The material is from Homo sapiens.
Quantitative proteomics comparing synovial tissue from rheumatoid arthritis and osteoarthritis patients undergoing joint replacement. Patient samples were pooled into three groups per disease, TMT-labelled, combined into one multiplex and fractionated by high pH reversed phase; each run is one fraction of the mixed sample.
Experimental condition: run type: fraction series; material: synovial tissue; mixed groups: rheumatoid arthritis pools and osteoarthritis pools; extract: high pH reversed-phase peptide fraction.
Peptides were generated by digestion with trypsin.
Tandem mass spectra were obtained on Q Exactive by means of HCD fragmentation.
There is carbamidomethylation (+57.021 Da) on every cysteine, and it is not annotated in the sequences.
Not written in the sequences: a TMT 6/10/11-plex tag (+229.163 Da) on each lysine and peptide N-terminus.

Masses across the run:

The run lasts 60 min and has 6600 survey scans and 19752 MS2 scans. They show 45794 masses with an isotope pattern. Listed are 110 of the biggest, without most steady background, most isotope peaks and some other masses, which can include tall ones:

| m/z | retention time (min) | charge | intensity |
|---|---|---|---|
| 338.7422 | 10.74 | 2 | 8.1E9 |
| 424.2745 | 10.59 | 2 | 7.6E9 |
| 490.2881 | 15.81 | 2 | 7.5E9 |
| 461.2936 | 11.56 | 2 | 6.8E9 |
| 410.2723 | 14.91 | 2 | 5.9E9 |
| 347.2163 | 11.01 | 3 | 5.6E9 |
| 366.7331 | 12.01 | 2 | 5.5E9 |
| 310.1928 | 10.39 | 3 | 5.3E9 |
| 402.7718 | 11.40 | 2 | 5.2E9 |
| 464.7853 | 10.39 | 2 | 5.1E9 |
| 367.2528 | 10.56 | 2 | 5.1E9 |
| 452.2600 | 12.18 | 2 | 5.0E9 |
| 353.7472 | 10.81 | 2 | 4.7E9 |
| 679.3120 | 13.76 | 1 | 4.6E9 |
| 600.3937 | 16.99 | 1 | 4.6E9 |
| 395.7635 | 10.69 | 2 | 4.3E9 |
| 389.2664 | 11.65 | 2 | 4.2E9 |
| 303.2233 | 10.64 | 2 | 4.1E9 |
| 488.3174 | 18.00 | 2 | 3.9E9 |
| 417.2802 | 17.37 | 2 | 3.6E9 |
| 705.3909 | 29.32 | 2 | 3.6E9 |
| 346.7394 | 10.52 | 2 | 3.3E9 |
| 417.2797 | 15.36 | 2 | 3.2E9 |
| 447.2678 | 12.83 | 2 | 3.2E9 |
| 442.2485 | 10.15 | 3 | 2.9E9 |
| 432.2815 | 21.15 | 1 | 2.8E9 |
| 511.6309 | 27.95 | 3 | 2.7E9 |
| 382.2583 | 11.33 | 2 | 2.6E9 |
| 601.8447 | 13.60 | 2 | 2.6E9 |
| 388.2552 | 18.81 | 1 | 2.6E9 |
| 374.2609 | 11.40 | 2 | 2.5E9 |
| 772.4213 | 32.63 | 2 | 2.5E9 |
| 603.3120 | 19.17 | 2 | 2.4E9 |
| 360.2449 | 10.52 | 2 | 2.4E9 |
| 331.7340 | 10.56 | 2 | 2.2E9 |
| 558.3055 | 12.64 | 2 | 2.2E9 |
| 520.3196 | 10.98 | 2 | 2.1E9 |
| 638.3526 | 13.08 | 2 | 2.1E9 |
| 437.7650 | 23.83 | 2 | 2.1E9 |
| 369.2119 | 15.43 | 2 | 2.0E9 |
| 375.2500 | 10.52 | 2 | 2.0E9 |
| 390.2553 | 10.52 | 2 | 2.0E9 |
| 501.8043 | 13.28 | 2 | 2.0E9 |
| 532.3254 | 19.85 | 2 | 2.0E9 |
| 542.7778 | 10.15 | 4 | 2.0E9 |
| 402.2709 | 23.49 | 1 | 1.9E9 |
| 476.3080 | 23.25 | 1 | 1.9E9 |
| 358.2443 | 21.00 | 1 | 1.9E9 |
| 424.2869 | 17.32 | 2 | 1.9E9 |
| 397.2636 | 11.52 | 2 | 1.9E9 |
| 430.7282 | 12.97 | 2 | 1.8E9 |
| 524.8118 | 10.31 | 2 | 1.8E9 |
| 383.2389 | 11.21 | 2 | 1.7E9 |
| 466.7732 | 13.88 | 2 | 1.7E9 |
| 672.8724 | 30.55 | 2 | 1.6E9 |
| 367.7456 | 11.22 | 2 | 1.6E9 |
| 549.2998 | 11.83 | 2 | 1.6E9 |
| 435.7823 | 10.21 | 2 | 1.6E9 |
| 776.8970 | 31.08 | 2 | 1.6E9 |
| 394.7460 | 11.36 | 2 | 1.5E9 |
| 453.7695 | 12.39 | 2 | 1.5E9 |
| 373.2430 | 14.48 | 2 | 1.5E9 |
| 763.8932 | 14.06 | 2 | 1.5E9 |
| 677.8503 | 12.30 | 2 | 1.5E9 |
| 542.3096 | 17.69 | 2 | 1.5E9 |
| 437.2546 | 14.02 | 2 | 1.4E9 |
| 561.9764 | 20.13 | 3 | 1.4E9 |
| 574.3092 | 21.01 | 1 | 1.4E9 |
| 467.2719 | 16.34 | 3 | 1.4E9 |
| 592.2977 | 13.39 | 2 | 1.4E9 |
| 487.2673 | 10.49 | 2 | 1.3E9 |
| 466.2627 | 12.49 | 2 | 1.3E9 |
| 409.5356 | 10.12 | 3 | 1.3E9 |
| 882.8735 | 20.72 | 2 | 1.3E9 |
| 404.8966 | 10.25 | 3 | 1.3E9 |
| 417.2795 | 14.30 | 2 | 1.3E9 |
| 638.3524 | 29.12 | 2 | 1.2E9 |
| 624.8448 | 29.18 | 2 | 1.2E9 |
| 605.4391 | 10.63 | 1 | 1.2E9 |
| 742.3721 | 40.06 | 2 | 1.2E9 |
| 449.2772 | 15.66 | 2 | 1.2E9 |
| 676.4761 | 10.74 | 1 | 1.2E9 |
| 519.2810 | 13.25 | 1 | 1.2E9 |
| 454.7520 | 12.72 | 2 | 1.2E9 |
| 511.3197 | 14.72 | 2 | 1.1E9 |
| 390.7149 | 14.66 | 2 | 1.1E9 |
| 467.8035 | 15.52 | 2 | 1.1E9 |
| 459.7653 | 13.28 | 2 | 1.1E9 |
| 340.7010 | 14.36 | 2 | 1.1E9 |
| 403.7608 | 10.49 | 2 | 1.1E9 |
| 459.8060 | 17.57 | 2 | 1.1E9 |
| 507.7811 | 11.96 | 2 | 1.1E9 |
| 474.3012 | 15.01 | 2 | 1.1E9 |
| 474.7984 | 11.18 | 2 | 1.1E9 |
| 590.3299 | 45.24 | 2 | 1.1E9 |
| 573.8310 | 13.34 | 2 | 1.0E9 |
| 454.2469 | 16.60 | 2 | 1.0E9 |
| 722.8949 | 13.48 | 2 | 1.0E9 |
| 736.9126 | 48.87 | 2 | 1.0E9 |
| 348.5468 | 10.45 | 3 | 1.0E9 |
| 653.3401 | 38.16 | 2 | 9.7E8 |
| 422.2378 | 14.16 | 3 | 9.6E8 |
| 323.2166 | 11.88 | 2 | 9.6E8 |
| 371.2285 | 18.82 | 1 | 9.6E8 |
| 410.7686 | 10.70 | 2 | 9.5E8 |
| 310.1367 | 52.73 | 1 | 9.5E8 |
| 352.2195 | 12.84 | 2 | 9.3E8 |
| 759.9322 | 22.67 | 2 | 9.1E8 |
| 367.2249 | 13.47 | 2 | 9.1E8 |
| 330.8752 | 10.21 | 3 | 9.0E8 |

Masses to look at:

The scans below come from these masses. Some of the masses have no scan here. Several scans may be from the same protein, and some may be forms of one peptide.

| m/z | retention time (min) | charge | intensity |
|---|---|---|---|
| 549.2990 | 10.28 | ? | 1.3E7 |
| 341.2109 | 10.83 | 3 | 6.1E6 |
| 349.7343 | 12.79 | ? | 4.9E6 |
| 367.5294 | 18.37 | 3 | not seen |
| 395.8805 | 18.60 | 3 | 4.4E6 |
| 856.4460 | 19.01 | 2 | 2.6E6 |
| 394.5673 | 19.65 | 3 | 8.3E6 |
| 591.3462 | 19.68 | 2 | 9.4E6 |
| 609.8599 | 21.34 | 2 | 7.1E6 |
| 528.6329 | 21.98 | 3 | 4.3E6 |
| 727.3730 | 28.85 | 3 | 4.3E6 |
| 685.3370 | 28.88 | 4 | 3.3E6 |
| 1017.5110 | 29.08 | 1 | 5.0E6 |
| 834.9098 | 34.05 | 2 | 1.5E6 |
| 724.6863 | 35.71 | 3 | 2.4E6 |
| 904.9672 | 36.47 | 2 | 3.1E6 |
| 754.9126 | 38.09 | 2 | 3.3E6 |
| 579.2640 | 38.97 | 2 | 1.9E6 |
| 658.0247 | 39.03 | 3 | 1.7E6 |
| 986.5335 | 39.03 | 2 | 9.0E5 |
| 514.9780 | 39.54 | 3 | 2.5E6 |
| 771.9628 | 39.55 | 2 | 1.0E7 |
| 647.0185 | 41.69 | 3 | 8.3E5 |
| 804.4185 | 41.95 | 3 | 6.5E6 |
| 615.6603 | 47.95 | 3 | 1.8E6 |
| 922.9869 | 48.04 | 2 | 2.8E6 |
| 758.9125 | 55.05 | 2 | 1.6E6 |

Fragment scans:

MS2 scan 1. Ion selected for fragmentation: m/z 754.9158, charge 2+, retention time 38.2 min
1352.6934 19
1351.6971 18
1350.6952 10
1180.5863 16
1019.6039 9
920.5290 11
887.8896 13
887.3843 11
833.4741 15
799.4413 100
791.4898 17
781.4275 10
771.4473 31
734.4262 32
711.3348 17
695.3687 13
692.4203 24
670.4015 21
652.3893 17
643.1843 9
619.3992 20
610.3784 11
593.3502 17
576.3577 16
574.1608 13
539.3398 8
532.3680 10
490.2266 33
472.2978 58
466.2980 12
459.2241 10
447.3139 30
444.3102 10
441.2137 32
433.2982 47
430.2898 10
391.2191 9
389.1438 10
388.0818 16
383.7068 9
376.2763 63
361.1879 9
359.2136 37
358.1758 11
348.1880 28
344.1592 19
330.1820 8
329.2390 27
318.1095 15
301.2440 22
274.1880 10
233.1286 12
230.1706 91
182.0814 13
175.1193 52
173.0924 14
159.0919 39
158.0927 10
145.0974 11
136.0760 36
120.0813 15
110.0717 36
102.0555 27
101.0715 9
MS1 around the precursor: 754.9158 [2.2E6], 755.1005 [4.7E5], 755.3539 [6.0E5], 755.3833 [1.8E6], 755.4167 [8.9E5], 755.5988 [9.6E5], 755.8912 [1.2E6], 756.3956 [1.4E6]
Peak assignments:
m/z 102.0555: imm. E
m/z 136.0760: imm. Y
m/z 158.0927: y1-NH3
m/z 175.1193: y1
m/z 230.1706: whole tag
m/z 301.2440: a1
m/z 329.2390: b1
m/z 344.1592: y3-NH3
m/z 361.1879: y3
m/z 430.2898: b2
m/z 490.2266: y4
m/z 593.3502: b3
m/z 692.4203: b4
m/z 791.4898: b5
m/z 1019.6039: b7
m/z 1180.5863: y10
Candidate: VTYVVLDEADR (0.99)

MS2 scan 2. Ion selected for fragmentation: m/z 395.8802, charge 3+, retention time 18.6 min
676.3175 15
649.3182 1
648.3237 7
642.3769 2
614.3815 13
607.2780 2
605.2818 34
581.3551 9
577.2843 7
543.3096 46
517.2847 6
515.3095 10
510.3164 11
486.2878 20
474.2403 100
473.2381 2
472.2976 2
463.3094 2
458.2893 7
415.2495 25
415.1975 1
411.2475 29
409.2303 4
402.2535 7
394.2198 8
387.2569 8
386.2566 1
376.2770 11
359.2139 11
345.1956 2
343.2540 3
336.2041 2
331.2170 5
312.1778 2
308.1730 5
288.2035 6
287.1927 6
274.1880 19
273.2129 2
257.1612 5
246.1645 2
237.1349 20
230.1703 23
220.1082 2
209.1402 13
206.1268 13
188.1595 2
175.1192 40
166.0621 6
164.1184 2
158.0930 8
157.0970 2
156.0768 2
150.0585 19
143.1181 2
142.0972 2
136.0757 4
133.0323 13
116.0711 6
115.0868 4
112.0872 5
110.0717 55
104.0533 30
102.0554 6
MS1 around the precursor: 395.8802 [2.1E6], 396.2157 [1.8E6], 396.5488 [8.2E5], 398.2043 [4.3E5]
Peak assignments:
m/z 102.0554: imm. E
m/z 104.0533: imm. M
m/z 110.0717: imm. H
m/z 112.0872: imm. R-NH3
m/z 158.0930: y1-NH3
m/z 175.1192: y1
m/z 206.1268: y3^2
m/z 209.1402: VH-CO internal
m/z 230.1703: whole tag
m/z 237.1349: VH internal
m/z 257.1612: y2-NH3
m/z 274.1880: y2
m/z 308.1730: AVH internal
m/z 331.2170: a1
m/z 336.2041: VHV internal
m/z 359.2139: b1
m/z 394.2198: y3-NH3
m/z 411.2475: y3
m/z 474.2403: b2
m/z 510.3164: y4
m/z 577.2843: a3
m/z 581.3551: y5
m/z 605.2818: b3
m/z 648.3237: a4
m/z 676.3175: b4
Candidate: EDMAVHVR (0.99)

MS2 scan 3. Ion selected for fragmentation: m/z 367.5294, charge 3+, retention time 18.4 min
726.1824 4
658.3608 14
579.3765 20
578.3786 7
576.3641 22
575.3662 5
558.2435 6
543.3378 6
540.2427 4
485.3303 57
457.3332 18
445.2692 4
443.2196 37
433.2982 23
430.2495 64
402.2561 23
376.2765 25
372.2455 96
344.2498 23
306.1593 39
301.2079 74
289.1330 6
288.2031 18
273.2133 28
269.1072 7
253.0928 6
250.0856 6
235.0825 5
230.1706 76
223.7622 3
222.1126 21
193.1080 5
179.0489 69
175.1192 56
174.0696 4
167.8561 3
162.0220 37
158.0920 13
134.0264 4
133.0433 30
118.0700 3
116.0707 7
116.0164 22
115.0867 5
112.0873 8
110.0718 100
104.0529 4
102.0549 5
Peak assignments:
m/z 102.0549: imm. E
m/z 104.0529: imm. M
m/z 110.0718: imm. H
m/z 112.0873: imm. R-NH3
m/z 158.0920: y1-NH3
m/z 175.1192: y1
m/z 222.1126: y3^2
m/z 230.1706: whole tag
m/z 253.0928: DH internal
m/z 269.1072: HM internal
m/z 273.2133: a1
m/z 289.1330: y2-NH3
m/z 301.2079: b1
m/z 306.1593: y2
m/z 402.2561: a2
m/z 430.2495: b2
m/z 443.2196: y3
m/z 543.3378: b3
m/z 558.2435: y4
m/z 658.3608: b4
Candidate: AELDHMR (0.99)

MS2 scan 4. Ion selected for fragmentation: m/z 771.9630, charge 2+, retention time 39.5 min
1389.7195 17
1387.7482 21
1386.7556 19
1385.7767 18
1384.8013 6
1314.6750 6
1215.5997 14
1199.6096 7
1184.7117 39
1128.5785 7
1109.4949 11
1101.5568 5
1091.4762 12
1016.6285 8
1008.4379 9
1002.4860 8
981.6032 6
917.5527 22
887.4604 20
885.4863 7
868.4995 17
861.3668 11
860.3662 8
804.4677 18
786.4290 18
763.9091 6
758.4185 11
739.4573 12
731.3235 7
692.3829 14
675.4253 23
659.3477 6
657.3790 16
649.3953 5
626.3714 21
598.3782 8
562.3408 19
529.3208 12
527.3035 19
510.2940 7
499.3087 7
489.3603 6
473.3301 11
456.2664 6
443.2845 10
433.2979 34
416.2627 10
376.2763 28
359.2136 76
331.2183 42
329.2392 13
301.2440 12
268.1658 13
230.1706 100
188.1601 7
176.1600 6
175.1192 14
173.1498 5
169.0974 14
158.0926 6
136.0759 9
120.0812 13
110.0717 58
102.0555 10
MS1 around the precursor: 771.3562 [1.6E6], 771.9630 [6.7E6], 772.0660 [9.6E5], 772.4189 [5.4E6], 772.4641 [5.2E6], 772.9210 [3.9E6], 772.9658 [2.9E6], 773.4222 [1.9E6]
Peak assignments:
m/z 102.0555: imm. E
m/z 230.1706: whole tag
m/z 268.1658: PAV internal
m/z 331.2183: a1
m/z 359.2136: b1
m/z 376.2763: y1
m/z 433.2979: y2
m/z 456.2664: b2
m/z 499.3087: a3
m/z 510.2940: PAVLE internal
m/z 527.3035: b3
m/z 562.3408: y3
m/z 598.3782: a4
m/z 626.3714: b4
m/z 675.4253: y4
m/z 739.4573: b5
m/z 804.4677: y5
m/z 868.4995: b6
m/z 917.5527: y6
m/z 1016.6285: y7
m/z 1184.7117: y9
Candidate: EPAVLELEGK (0.99)
Probably co-isolated: VNVDEVGGEALGR (2+, m/z 772.42): y1 175.1192, y4 416.2627, b2 443.2845, b4 657.3790, y7 659.3477, y8 758.4185, b6 885.4863, y9 887.4604, y10 1002.4860, y11 1101.5568, b9 1128.5785, b10 1199.6096, y12 1215.5997

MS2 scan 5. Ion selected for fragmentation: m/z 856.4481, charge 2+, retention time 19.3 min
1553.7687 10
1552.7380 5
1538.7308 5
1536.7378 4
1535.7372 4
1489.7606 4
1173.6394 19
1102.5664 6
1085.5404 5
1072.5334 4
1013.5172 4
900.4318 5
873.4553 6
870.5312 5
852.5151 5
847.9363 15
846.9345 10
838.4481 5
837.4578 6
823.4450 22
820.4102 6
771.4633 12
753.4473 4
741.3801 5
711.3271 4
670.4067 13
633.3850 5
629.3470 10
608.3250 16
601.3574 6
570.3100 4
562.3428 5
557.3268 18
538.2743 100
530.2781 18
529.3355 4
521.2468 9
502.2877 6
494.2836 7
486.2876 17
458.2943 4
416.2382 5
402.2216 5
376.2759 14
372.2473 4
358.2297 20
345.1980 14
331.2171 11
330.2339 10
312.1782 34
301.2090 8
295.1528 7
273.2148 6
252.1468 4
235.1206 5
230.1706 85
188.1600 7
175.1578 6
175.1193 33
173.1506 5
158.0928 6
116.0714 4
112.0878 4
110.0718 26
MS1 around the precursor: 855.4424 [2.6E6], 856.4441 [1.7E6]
Peak assignments:
m/z 110.0718: imm. H
m/z 112.0878: imm. R-NH3
m/z 158.0928: y1-NH3
m/z 175.1193: y1
m/z 230.1706: whole tag
m/z 295.1528: y2-NH3
m/z 312.1782: y2
m/z 330.2339: a1
m/z 358.2297: b1
m/z 458.2943: a2
m/z 486.2876: b2
m/z 521.2468: y9^2
m/z 529.3355: a3
m/z 538.2743: y4
m/z 557.3268: b3
m/z 670.4067: b4
m/z 753.4473: b5-H2O
m/z 771.4633: b5
m/z 852.5151: b6-H2O
m/z 870.5312: b6
m/z 1173.6394: b9
Candidate: QQALTVSTDPEHR selected as M+1 (0.90)

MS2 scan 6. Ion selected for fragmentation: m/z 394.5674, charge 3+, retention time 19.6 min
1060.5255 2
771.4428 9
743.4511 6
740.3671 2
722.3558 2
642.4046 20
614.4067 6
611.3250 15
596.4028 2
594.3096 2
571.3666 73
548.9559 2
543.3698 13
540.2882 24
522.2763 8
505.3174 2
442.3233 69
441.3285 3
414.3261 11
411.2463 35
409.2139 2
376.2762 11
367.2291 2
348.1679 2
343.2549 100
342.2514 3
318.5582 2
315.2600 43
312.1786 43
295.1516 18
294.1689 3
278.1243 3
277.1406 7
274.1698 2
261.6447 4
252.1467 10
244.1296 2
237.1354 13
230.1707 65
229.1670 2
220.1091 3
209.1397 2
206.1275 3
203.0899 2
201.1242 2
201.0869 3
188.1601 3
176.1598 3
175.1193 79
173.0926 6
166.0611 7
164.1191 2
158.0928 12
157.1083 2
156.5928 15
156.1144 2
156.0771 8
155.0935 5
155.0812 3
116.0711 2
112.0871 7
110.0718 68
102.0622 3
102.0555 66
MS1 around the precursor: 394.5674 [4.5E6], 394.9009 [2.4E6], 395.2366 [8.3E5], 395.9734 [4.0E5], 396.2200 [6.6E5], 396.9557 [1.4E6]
Peak assignments:
m/z 102.0555: imm. E
m/z 110.0718: imm. H
m/z 112.0871: imm. R-NH3
m/z 156.5928: y2^2
m/z 157.1083: y1-H2O
m/z 158.0928: y1-NH3
m/z 173.0926: EA-CO internal
m/z 175.1193: y1
m/z 201.0869: EA internal
m/z 206.1275: y3^2
m/z 209.1397: VH-CO internal
m/z 230.1707: whole tag
m/z 237.1354: VH internal
m/z 261.6447: y4-H2O^2
m/z 294.1689: y2-H2O
m/z 295.1516: y2-NH3
m/z 312.1786: y2
m/z 315.2600: a1
m/z 343.2549: b1
m/z 411.2463: y3
m/z 414.3261: a2
m/z 442.3233: b2
m/z 522.2763: y4-H2O
m/z 540.2882: y4
m/z 543.3698: a3
m/z 571.3666: b3
m/z 611.3250: y5
m/z 614.4067: a4
m/z 642.4046: b4
m/z 722.3558: y6-H2O
m/z 740.3671: y6
m/z 743.4511: a5
m/z 771.4428: b5
Candidate: LVEAEVHR (0.99)

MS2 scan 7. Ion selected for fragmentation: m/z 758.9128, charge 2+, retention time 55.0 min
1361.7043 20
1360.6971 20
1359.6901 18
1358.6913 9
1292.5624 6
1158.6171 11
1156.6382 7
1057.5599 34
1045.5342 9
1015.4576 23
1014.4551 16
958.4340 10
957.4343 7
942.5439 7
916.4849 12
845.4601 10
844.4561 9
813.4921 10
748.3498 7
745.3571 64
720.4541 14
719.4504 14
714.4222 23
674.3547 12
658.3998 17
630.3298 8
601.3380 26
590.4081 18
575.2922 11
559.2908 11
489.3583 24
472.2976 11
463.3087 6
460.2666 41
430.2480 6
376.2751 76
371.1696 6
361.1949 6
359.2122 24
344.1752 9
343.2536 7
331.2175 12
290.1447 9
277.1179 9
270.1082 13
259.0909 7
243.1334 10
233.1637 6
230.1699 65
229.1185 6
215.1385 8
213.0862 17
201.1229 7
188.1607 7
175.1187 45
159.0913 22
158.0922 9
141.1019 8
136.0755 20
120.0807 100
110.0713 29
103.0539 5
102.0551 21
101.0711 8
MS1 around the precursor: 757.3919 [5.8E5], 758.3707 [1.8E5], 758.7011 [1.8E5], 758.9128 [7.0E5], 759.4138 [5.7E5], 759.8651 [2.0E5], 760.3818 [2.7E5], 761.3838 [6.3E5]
Peak assignments:
m/z 102.0551: imm. E
m/z 158.0922: y1-NH3
m/z 159.0913: imm. W
m/z 175.1187: y1
m/z 230.1699: whole tag
m/z 331.2175: a1
m/z 344.1752: y2-NH3
m/z 359.2122: b1
m/z 361.1949: y2
m/z 460.2666: y3
m/z 472.2976: b2
m/z 575.2922: y4
m/z 601.3380: b3
m/z 714.4222: b4
m/z 813.4921: b5
m/z 916.4849: y7
m/z 1045.5342: y8
m/z 1057.5599: b7
m/z 1156.6382: b8
m/z 1158.6171: y9
Candidate: ELELVEDVWR (0.99)

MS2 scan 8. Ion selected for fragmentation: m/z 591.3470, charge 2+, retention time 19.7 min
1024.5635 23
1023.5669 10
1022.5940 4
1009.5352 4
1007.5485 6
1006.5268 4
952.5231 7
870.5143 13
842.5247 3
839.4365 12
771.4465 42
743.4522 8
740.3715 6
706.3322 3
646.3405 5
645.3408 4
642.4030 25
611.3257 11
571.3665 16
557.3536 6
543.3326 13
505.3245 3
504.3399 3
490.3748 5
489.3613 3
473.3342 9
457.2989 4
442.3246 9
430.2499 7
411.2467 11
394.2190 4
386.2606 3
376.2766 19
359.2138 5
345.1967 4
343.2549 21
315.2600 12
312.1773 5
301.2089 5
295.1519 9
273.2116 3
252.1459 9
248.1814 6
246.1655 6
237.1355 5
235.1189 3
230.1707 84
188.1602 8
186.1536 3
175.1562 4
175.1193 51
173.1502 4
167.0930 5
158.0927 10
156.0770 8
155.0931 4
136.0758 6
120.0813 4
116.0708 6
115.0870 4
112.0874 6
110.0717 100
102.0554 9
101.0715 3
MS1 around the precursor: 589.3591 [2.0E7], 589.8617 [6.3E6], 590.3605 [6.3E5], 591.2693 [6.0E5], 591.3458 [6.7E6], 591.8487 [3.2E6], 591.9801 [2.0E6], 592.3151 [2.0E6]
Same neutral mass as scan 6, in a different charge state and at about the same time. Recurring here: that scan's b3, b4, b5, y1, y2, y3, y5 and y6.
Peak assignments:
m/z 102.0554: imm. E
m/z 110.0717: imm. H
m/z 112.0874: imm. R-NH3
m/z 158.0927: y1-NH3
m/z 175.1193: y1
m/z 230.1707: whole tag
m/z 237.1355: VH internal
m/z 295.1519: y2-NH3
m/z 312.1773: y2
m/z 315.2600: a1
m/z 343.2549: b1
m/z 394.2190: y3-NH3
m/z 411.2467: y3
m/z 442.3246: b2
m/z 571.3665: b3
m/z 611.3257: y5
m/z 642.4030: b4
m/z 740.3715: y6
m/z 743.4522: a5
m/z 771.4465: b5
m/z 839.4365: y7
m/z 842.5247: a6
m/z 870.5143: b6
Candidate: LVEAEVHR (0.99)

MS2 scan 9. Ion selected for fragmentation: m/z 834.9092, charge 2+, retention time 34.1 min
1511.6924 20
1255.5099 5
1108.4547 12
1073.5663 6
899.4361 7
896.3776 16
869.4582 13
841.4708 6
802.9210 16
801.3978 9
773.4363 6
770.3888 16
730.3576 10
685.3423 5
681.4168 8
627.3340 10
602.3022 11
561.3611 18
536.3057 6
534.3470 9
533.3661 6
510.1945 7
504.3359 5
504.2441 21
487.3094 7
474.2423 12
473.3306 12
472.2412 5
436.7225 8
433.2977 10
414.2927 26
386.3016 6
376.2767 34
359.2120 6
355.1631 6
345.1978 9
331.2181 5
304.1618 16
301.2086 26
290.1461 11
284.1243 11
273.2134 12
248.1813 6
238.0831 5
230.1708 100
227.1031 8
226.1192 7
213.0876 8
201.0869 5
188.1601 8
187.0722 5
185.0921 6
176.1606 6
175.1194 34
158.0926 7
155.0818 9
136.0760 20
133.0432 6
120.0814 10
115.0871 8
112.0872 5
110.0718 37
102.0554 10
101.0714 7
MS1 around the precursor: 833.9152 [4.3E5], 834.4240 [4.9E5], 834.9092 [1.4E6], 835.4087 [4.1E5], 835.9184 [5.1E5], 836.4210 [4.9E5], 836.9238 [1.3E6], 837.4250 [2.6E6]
Peak assignments:
m/z 102.0554: imm. E
m/z 112.0872: imm. R-NH3
m/z 120.0814: imm. F
m/z 136.0760: imm. Y
m/z 158.0926: y1-NH3
m/z 175.1194: y1
m/z 230.1708: whole tag
m/z 273.2134: a1
m/z 301.2086: b1
m/z 304.1618: y2
m/z 386.3016: a2
m/z 414.2927: b2
m/z 504.2441: y4
m/z 533.3661: a3
m/z 561.3611: b3
m/z 773.4363: b5
m/z 896.3776: y7
m/z 1108.4547: y9
Candidate: AIFPDNYDAEER (0.99)

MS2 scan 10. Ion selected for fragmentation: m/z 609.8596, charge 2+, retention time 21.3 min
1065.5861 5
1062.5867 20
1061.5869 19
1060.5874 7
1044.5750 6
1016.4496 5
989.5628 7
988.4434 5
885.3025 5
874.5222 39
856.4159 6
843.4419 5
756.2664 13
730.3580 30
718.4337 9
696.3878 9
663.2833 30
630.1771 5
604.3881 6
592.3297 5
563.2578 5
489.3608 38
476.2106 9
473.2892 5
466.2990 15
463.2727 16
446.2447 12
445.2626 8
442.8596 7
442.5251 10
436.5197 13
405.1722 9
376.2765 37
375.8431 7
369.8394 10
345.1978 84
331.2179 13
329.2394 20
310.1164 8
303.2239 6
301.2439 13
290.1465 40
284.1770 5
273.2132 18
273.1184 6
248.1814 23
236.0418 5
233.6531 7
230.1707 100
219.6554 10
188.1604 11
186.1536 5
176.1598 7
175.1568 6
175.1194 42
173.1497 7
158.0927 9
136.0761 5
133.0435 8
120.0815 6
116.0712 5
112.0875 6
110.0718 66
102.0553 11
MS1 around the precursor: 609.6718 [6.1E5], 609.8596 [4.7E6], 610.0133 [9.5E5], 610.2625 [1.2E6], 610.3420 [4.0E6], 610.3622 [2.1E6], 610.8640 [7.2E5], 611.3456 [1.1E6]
Peak assignments:
m/z 230.1707: whole tag
m/z 345.1978: b1
m/z 376.2765: y1
m/z 473.2892: a3
m/z 489.3608: y2
m/z 604.3881: y3
m/z 718.4337: y4
m/z 730.3580: b5
m/z 843.4419: b6
m/z 874.5222: y6
Candidate: N[Deamidated]GVNDIK (0.99)

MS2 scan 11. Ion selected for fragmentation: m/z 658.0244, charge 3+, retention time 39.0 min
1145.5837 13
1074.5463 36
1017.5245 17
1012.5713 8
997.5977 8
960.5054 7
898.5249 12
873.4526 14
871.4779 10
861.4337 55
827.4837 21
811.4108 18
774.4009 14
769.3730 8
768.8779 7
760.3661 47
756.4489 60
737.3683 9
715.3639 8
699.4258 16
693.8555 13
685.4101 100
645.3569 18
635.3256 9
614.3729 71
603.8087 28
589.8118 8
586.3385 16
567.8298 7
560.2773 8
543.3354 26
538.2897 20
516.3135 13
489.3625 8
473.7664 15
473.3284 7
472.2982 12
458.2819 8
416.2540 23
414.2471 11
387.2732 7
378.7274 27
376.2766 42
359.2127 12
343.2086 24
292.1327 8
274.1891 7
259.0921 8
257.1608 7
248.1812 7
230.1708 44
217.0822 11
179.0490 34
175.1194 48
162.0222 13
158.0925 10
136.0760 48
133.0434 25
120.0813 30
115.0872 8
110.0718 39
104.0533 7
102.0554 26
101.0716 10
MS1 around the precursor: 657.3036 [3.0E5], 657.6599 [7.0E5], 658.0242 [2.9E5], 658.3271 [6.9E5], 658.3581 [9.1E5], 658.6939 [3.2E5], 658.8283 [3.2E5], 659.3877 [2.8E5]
Peak assignments:
m/z 102.0554: imm. E
m/z 158.0925: y1-NH3
m/z 175.1194: y1
m/z 217.0822: SE internal
m/z 230.1708: whole tag
m/z 257.1608: y2-NH3
m/z 259.0921: EE internal
m/z 274.1891: y2
m/z 359.2127: b1
m/z 387.2732: y3
m/z 472.2982: b2
m/z 516.3135: y4
m/z 543.3354: b3
m/z 614.3729: b4
m/z 635.3256: y13-H2O^2
m/z 645.3569: y5
m/z 685.4101: b5
m/z 715.3639: y15^2
m/z 756.4489: b6
m/z 774.4009: y6
m/z 827.4837: b7
m/z 861.4337: y7
m/z 898.5249: b8
m/z 960.5054: y8
m/z 1012.5713: b10
m/z 1017.5245: y9
m/z 1074.5463: y10
m/z 1145.5837: y11
Candidate: ELAAAAAAGGVSEEELVR (0.99)

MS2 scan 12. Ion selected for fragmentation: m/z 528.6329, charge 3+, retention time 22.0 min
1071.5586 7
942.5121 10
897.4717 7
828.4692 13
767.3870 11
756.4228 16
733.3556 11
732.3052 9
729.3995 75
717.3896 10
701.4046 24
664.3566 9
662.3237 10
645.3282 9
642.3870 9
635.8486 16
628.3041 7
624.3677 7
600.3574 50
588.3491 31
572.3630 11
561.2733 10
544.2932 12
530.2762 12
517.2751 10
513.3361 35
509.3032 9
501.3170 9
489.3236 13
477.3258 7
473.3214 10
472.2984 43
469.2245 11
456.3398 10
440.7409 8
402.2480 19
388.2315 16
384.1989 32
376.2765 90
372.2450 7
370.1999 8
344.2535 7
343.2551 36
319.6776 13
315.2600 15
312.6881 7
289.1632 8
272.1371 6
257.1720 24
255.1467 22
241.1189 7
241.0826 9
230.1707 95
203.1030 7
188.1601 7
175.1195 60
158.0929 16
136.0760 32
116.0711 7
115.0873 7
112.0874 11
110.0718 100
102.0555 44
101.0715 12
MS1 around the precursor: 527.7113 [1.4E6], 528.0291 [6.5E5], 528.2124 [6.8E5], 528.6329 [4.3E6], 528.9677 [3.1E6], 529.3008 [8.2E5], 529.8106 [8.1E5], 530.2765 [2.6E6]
Peak assignments:
m/z 101.0715: imm. Q
m/z 102.0555: imm. E
m/z 110.0718: imm. H
m/z 230.1707: whole tag
m/z 257.1720: y2^2
m/z 312.6881: y3-H2O^2
m/z 315.2600: a1
m/z 343.2551: b1
m/z 370.1999: y4-NH3^2
m/z 376.2765: y1
m/z 472.2984: b2
m/z 513.3361: y2
m/z 572.3630: a3
m/z 600.3574: b3
m/z 624.3677: y3-H2O
m/z 701.4046: a4
m/z 729.3995: b4
m/z 756.4228: y4
m/z 828.4692: b5
m/z 942.5121: b6
m/z 1071.5586: b7
Candidate: LEQEVNEHK (0.99)

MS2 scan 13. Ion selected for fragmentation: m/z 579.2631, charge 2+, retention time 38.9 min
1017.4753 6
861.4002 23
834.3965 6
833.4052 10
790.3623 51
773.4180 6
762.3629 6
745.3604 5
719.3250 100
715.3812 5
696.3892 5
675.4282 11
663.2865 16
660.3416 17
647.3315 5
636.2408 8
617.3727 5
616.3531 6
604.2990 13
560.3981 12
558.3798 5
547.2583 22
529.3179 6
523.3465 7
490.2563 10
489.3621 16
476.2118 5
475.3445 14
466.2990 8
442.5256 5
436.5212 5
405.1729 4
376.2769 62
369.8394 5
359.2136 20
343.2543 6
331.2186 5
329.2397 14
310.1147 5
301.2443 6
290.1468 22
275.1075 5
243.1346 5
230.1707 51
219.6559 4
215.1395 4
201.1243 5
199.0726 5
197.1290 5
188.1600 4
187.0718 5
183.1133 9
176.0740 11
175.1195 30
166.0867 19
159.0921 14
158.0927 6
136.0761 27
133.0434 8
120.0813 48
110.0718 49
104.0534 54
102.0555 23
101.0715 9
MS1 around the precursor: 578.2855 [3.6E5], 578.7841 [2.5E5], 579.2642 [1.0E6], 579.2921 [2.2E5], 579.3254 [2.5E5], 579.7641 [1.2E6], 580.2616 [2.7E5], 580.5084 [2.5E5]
Peak assignments:
m/z 102.0555: imm. E
m/z 104.0534: imm. M
m/z 120.0813: imm. F
m/z 166.0867: y1
m/z 230.1707: whole tag
m/z 331.2186: a1
m/z 359.2136: b1
m/z 490.2563: b2
m/z 604.2990: b3
m/z 719.3250: b4
m/z 762.3629: a5
m/z 790.3623: b5
m/z 833.4052: a6
m/z 861.4002: b6
Candidate: EMNDAAMF (0.99)

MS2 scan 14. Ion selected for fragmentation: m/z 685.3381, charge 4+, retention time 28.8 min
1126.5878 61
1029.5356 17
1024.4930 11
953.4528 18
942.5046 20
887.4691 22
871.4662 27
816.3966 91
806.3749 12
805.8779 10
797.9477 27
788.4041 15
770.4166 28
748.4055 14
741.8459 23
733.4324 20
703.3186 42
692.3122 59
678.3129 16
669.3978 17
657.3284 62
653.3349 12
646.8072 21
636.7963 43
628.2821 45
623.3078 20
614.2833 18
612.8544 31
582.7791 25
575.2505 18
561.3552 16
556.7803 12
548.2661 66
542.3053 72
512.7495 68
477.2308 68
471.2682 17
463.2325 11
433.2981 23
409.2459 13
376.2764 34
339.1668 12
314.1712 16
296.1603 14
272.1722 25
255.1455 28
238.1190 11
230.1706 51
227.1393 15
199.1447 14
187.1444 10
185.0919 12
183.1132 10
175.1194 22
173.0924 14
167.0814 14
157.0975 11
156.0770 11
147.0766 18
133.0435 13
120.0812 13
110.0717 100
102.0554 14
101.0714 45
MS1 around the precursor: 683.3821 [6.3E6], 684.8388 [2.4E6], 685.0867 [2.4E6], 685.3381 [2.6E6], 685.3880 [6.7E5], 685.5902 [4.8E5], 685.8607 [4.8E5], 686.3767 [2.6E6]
Peak assignments:
m/z 101.0714: imm. Q
m/z 110.0717: imm. H
m/z 133.0435: imm. C(cam)
m/z 157.0975: PS-CO internal
m/z 167.0814: PS-H2O internal
m/z 173.0924: AT internal
m/z 175.1194: y1
m/z 185.0919: PS internal
m/z 230.1706: whole tag
m/z 255.1455: y2-NH3
m/z 272.1722: y2
m/z 471.2682: y4
m/z 477.2308: b7^2
m/z 512.7495: b8^2
m/z 542.3053: y5
m/z 548.2661: b9^2
m/z 575.2505: b3
m/z 628.2821: b10^2
m/z 657.3284: y6
m/z 692.3122: b11^2
m/z 703.3186: b5
m/z 741.8459: b12^2
m/z 770.4166: y7
m/z 788.4041: a6
m/z 805.8779: b13^2
m/z 806.3749: b13^2 M+1
m/z 816.3966: b6
m/z 871.4662: y8
m/z 942.5046: y9
m/z 953.4528: b7
m/z 1024.4930: b8
m/z 1029.5356: y10
m/z 1126.5878: y11
Candidate: DDDGALHAACQVQPSATLDAAQPR selected as M+2 (0.99)

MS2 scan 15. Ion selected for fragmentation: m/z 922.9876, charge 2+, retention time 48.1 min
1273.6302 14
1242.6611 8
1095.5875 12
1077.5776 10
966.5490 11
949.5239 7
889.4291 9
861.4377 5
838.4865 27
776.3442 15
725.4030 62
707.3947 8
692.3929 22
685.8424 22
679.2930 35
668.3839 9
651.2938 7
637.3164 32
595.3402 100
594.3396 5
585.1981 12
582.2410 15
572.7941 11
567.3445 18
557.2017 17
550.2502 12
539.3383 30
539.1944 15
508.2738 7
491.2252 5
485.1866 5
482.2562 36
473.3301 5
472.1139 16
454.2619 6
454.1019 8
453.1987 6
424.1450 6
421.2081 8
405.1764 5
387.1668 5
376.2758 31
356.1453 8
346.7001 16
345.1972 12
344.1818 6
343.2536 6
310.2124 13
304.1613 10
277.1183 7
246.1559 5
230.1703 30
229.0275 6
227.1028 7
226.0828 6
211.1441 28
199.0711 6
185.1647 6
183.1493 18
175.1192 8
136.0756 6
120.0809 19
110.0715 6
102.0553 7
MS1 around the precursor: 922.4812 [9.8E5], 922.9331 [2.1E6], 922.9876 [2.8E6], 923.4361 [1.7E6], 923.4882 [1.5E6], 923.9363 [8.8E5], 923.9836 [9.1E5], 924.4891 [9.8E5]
Peak assignments:
m/z 102.0553: imm. E
m/z 110.0715: imm. H
m/z 230.1703: whole tag
m/z 310.2124: PLV internal
m/z 345.1972: b1
m/z 356.1453: PEE internal
m/z 421.2081: PPPE internal
m/z 453.1987: PPEE internal
m/z 454.2619: a2
m/z 482.2562: b2
m/z 485.1866: PEEE internal
m/z 508.2738: b7^2
m/z 550.2502: PPPEE internal
m/z 567.3445: a3
m/z 572.7941: b8^2
m/z 582.2410: PPEEE internal
m/z 595.3402: b3
m/z 637.3164: b9^2
m/z 679.2930: PPPEEE internal
m/z 685.8424: b10^2
m/z 692.3929: b4
m/z 1273.6302: b9
Candidate: DHLPPPEEEPLVLM (0.99)

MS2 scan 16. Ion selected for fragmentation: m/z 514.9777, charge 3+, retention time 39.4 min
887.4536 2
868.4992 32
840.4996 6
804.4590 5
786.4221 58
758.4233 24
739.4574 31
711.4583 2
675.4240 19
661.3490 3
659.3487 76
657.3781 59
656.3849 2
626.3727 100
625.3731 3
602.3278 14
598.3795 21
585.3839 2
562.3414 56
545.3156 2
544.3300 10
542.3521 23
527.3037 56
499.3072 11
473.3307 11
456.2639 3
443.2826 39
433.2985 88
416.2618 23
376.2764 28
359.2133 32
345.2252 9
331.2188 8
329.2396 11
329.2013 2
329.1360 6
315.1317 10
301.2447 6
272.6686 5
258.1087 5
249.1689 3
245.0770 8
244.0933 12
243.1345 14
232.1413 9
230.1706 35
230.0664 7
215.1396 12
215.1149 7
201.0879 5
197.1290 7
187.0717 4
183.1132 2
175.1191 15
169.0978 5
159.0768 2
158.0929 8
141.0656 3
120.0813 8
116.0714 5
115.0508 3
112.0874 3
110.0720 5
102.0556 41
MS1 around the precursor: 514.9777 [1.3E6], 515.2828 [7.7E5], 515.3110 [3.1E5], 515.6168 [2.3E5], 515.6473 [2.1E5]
The same neutral mass as scan 4, at another charge and at about the same time. The peaks in common include scan 4's b3, b4, b5, b6, y1, y2, y3 and y4.
Peak assignments:
m/z 102.0556: imm. E
m/z 159.0768: EG-CO internal
m/z 169.0978: PA internal
m/z 187.0717: EG internal
m/z 215.1396: LE-CO internal
m/z 230.1706: whole tag
m/z 243.1345: LE internal
m/z 272.6686: y3-H2O^2
m/z 331.2188: a1
m/z 359.2133: b1
m/z 376.2764: y1
m/z 433.2985: y2
m/z 456.2639: b2
m/z 499.3072: a3
m/z 527.3037: b3
m/z 544.3300: y8^2
m/z 545.3156: y3-NH3
m/z 562.3414: y3
m/z 598.3795: a4
m/z 626.3727: b4
m/z 675.4240: y4
m/z 711.4583: a5
m/z 739.4574: b5
m/z 840.4996: a6
m/z 868.4992: b6
Candidate: EPAVLELEGK (0.99)

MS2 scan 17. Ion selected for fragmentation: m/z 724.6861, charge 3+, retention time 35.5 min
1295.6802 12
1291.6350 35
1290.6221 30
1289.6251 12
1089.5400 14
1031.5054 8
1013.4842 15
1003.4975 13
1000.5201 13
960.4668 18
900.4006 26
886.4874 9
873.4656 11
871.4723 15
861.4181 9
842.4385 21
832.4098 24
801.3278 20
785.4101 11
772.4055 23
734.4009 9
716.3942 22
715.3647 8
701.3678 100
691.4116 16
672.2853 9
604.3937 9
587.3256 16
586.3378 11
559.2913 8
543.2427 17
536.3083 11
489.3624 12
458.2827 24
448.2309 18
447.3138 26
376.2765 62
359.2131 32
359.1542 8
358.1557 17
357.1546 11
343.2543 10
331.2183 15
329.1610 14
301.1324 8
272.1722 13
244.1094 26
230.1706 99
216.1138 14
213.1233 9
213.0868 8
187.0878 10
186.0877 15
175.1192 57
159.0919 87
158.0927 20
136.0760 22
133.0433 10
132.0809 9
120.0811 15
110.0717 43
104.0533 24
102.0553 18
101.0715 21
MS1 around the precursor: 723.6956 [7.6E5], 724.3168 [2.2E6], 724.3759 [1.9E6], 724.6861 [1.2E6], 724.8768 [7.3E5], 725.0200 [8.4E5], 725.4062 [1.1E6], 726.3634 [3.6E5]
Peak assignments:
m/z 101.0715: imm. Q
m/z 102.0553: imm. E
m/z 104.0533: imm. M
m/z 110.0717: imm. H
m/z 133.0433: imm. C(cam)
m/z 158.0927: y1-NH3
m/z 175.1192: y1
m/z 230.1706: whole tag
m/z 331.2183: a1
m/z 359.2131: b1
m/z 543.2427: y4
m/z 586.3378: b3
m/z 672.2853: y5
m/z 701.3678: b4
m/z 801.3278: y6
m/z 832.4098: b5
m/z 900.4006: y7
m/z 960.4668: b6
m/z 1013.4842: y8
m/z 1031.5054: b7
Candidate: ELNDMQAQLVEECAHR (0.99)

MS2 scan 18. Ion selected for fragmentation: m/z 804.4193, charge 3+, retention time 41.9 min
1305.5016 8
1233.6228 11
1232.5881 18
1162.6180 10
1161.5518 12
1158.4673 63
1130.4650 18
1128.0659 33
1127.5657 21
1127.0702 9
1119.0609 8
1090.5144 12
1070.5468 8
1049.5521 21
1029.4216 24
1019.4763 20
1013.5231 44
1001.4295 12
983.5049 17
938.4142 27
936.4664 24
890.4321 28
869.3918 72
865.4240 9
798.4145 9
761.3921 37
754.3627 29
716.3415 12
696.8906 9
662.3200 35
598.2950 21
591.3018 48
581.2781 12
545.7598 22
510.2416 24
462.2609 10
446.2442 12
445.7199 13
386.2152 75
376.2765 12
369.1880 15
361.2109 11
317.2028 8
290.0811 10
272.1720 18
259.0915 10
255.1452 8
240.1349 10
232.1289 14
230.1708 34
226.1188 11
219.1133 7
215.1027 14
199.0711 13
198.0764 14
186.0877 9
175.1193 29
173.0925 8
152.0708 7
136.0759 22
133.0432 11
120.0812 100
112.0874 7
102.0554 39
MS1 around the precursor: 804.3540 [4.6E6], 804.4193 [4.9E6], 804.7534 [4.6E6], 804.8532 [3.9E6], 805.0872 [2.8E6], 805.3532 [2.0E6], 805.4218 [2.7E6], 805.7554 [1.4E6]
Peak assignments:
m/z 102.0554: imm. E
m/z 112.0874: imm. R-NH3
m/z 175.1193: y1
m/z 230.1708: whole tag
m/z 255.1452: y2-NH3
m/z 272.1720: y2
m/z 317.2028: b1
m/z 369.1880: y3-NH3
m/z 386.2152: y3
m/z 446.2442: b2
m/z 598.2950: y5
m/z 662.3200: b4
m/z 696.8906: y13^2
m/z 761.3921: b5
m/z 798.4145: precursor-H2O^3
m/z 865.4240: y7-NH3
m/z 890.4321: b6
m/z 936.4664: y8-NH3
m/z 983.5049: y18^2
m/z 1013.5231: b17^2
m/z 1019.4763: b7
m/z 1049.5521: y9-NH3
m/z 1070.5468: b18^2
m/z 1090.5144: b8
m/z 1119.0609: b19^2
m/z 1161.5518: b9
m/z 1232.5881: b10
Candidate: SESEVEEAAAIIAQRPDNPR (0.99)
Probably co-isolated: MTEYDCEFANV (2+, m/z 804.35): y2 232.1289, b2 462.2609, b3 591.3018, b4 754.3627, b5 869.3918, b6 1029.4216, b7 1158.4673

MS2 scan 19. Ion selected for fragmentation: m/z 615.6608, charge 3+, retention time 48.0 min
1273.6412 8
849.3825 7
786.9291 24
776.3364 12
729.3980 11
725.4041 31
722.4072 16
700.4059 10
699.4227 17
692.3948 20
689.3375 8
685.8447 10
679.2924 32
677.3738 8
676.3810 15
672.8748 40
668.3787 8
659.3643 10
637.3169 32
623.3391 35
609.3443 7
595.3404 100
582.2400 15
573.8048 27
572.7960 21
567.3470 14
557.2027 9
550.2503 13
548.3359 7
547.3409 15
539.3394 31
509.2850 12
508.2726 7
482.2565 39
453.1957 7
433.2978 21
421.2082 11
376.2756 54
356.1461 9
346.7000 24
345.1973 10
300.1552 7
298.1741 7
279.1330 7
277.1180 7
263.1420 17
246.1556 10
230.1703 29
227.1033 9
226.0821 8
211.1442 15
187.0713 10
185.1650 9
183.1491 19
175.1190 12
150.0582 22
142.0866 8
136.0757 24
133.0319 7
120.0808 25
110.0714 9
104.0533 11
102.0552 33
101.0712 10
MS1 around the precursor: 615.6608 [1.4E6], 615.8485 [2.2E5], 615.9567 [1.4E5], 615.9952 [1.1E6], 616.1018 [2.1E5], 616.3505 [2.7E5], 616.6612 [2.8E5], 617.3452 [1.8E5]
Same neutral mass as scan 15, at another charge and at about the same time. Shared peaks include scan 15's b1, b2, b3, b4, b7^2, b8^2, b9^2 and b10^2.
Peak assignments:
m/z 102.0552: imm. E
m/z 104.0533: imm. M
m/z 110.0714: imm. H
m/z 150.0582: y1
m/z 230.1703: whole tag
m/z 263.1420: y2
m/z 298.1741: b3^2
m/z 345.1973: b1
m/z 346.7000: b4^2
m/z 356.1461: PEE internal
m/z 421.2082: PPPE internal
m/z 453.1957: PPEE internal
m/z 482.2565: b2
m/z 508.2726: b7^2
m/z 550.2503: PPPEE internal
m/z 567.3470: a3
m/z 572.7960: b8^2
m/z 582.2400: PPEEE internal
m/z 595.3404: b3
m/z 637.3169: b9^2
m/z 679.2924: PPPEEE internal
m/z 685.8447: b10^2
m/z 692.3948: b4
Candidate: DHLPPPEEEPLVLM (0.99)

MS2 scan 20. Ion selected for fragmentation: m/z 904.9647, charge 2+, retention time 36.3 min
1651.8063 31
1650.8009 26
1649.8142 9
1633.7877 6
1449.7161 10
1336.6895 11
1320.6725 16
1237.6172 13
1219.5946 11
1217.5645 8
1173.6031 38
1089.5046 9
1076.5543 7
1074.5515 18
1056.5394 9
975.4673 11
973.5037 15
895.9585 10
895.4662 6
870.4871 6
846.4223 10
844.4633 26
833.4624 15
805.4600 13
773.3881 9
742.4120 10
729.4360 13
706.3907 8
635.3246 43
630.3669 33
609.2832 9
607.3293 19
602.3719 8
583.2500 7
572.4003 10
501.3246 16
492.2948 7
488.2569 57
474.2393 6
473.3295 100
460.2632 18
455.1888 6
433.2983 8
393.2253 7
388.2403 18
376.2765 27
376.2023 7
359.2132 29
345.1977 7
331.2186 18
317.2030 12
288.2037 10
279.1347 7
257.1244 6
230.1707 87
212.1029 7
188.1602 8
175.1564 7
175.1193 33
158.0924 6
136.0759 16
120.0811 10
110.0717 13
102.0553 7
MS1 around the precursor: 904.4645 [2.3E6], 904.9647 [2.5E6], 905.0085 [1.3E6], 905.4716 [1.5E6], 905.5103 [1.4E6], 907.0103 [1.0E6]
Peak assignments: no assignments
Candidate: unidentified

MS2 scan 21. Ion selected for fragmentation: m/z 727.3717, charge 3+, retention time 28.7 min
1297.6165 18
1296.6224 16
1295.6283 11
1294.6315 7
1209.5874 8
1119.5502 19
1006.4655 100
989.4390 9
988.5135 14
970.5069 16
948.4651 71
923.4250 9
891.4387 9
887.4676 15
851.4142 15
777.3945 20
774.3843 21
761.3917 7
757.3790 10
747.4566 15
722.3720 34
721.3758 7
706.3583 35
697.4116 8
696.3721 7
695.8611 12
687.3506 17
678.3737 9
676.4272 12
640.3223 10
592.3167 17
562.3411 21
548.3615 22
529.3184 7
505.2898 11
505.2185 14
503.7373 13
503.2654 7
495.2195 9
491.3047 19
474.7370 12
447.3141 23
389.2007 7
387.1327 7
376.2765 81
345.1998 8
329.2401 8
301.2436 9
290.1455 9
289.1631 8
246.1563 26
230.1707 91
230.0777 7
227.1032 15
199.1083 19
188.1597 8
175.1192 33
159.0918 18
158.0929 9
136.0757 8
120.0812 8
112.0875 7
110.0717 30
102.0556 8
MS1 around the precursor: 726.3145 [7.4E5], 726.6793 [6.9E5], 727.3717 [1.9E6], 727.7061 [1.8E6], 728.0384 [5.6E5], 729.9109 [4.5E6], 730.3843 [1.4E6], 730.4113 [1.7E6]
Peak assignments:
m/z 102.0556: imm. E
m/z 199.1083: PE-CO internal
m/z 227.1032: PE internal
m/z 230.0777: ND internal
m/z 230.1707: whole tag
m/z 246.1563: y2^2
m/z 376.2765: y1
m/z 387.1327: PEC internal
m/z 474.7370: y6^2
m/z 491.3047: y2
m/z 562.3411: y3
m/z 592.3167: b4
m/z 706.3583: b5
m/z 722.3720: y4
m/z 777.3945: b6
m/z 851.4142: y5
m/z 891.4387: b7
m/z 948.4651: y6
m/z 989.4390: b8-NH3
m/z 1006.4655: b8
m/z 1119.5502: b9
Candidate: SSTSNANDIIPECADK (0.99)

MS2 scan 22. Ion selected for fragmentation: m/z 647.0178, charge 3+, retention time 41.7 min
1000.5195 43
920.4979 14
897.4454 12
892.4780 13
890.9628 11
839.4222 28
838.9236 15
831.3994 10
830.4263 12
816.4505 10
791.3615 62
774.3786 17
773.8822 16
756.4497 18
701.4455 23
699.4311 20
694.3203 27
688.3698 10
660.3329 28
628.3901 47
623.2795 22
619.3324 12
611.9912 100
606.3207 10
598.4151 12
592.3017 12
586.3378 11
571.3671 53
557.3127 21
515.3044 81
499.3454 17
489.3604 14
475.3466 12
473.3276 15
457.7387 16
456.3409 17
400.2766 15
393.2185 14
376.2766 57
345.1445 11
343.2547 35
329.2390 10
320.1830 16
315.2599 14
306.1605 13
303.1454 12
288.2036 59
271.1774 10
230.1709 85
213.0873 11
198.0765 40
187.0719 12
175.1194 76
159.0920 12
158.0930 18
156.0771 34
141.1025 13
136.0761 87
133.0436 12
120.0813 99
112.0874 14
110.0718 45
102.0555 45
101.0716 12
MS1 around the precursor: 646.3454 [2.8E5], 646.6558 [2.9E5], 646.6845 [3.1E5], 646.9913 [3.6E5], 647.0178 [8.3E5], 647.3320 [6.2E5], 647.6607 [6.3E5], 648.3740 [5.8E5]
Peak assignments:
m/z 102.0555: imm. E
m/z 112.0874: imm. R-NH3
m/z 158.0930: y1-NH3
m/z 175.1194: y1
m/z 230.1709: whole tag
m/z 306.1605: y2
m/z 660.3329: y9-H2O^2
Candidate: EELKDTLESEMR selected as M+1 (0.25); alternatively something unlisted (0.75)

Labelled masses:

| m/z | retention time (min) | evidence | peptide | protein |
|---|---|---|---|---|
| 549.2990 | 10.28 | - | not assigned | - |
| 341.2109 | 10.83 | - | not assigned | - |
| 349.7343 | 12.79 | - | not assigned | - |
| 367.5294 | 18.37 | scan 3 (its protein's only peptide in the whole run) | AELDHMR | PPFIA1 (rests on one peptide) |
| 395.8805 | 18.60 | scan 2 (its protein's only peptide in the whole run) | EDMAVHVR | HUWE1 (rests on one peptide) |
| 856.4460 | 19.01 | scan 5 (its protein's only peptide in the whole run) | QQALTVSTDPEHR selected as M+1 | COPB2 (rests on one peptide) |
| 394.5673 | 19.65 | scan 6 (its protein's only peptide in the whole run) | LVEAEVHR | PRKAG1 (rests on one peptide) |
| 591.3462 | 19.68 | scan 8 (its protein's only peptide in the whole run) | LVEAEVHR | PRKAG1 (rests on one peptide) |
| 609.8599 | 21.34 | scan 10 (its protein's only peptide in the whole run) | N[Deamidated]GVNDIK | PRKACA (rests on one peptide) |
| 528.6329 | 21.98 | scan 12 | LEQEVNEHK | ROCK1 |
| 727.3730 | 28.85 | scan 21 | SSTSNANDIIPECADK | IQGAP2 |
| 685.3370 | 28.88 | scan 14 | DDDGALHAACQVQPSATLDAAQPR selected as M+2 | SOD3 |
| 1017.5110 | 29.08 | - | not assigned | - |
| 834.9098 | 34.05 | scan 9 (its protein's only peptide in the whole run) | AIFPDNYDAEER | ADPRHL1 (rests on one peptide) |
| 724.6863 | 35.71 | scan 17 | ELNDMQAQLVEECAHR | ROCK1 |
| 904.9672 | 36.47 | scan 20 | not assigned | - |
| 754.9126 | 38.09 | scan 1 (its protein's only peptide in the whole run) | VTYVVLDEADR | DDX46 (rests on one peptide) |
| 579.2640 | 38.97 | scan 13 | EMNDAAMF | CAP1 |
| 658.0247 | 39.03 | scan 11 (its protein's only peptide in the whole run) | ELAAAAAAGGVSEEELVR | TNFAIP2 (rests on one peptide) |
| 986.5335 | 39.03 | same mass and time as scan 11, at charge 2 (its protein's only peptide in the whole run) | ELAAAAAAGGVSEEELVR | TNFAIP2 (rests on one peptide) |
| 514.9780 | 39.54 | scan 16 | EPAVLELEGK | CAP1 |
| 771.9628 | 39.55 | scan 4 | EPAVLELEGK | CAP1 |
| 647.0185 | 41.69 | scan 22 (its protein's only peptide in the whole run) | EELKDTLESEMR selected as M+1 (only a guess) | DNAJC13, if the peptide is right (rests on one peptide) |
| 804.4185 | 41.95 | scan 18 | SESEVEEAAAIIAQRPDNPR | DBN1 |
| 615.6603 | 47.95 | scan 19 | DHLPPPEEEPLVLM | CYB5R3 |
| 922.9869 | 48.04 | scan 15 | DHLPPPEEEPLVLM | CYB5R3 |
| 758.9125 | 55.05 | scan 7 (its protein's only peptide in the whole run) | ELELVEDVWR | RILPL1 (rests on one peptide) |

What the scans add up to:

- Scans 4, 13 and 16: 2 peptides of Adenylyl cyclase-associated protein 1 (CAP1, Q01518). These scans cover residues 156-163 and 318-327 of its 475 residues.
- Scans 12 and 17: 2 peptides of Rho-associated protein kinase 1 (ROCK1, Q13464). These scans cover residues 684-692 and 1058-1073 of its 1354 residues.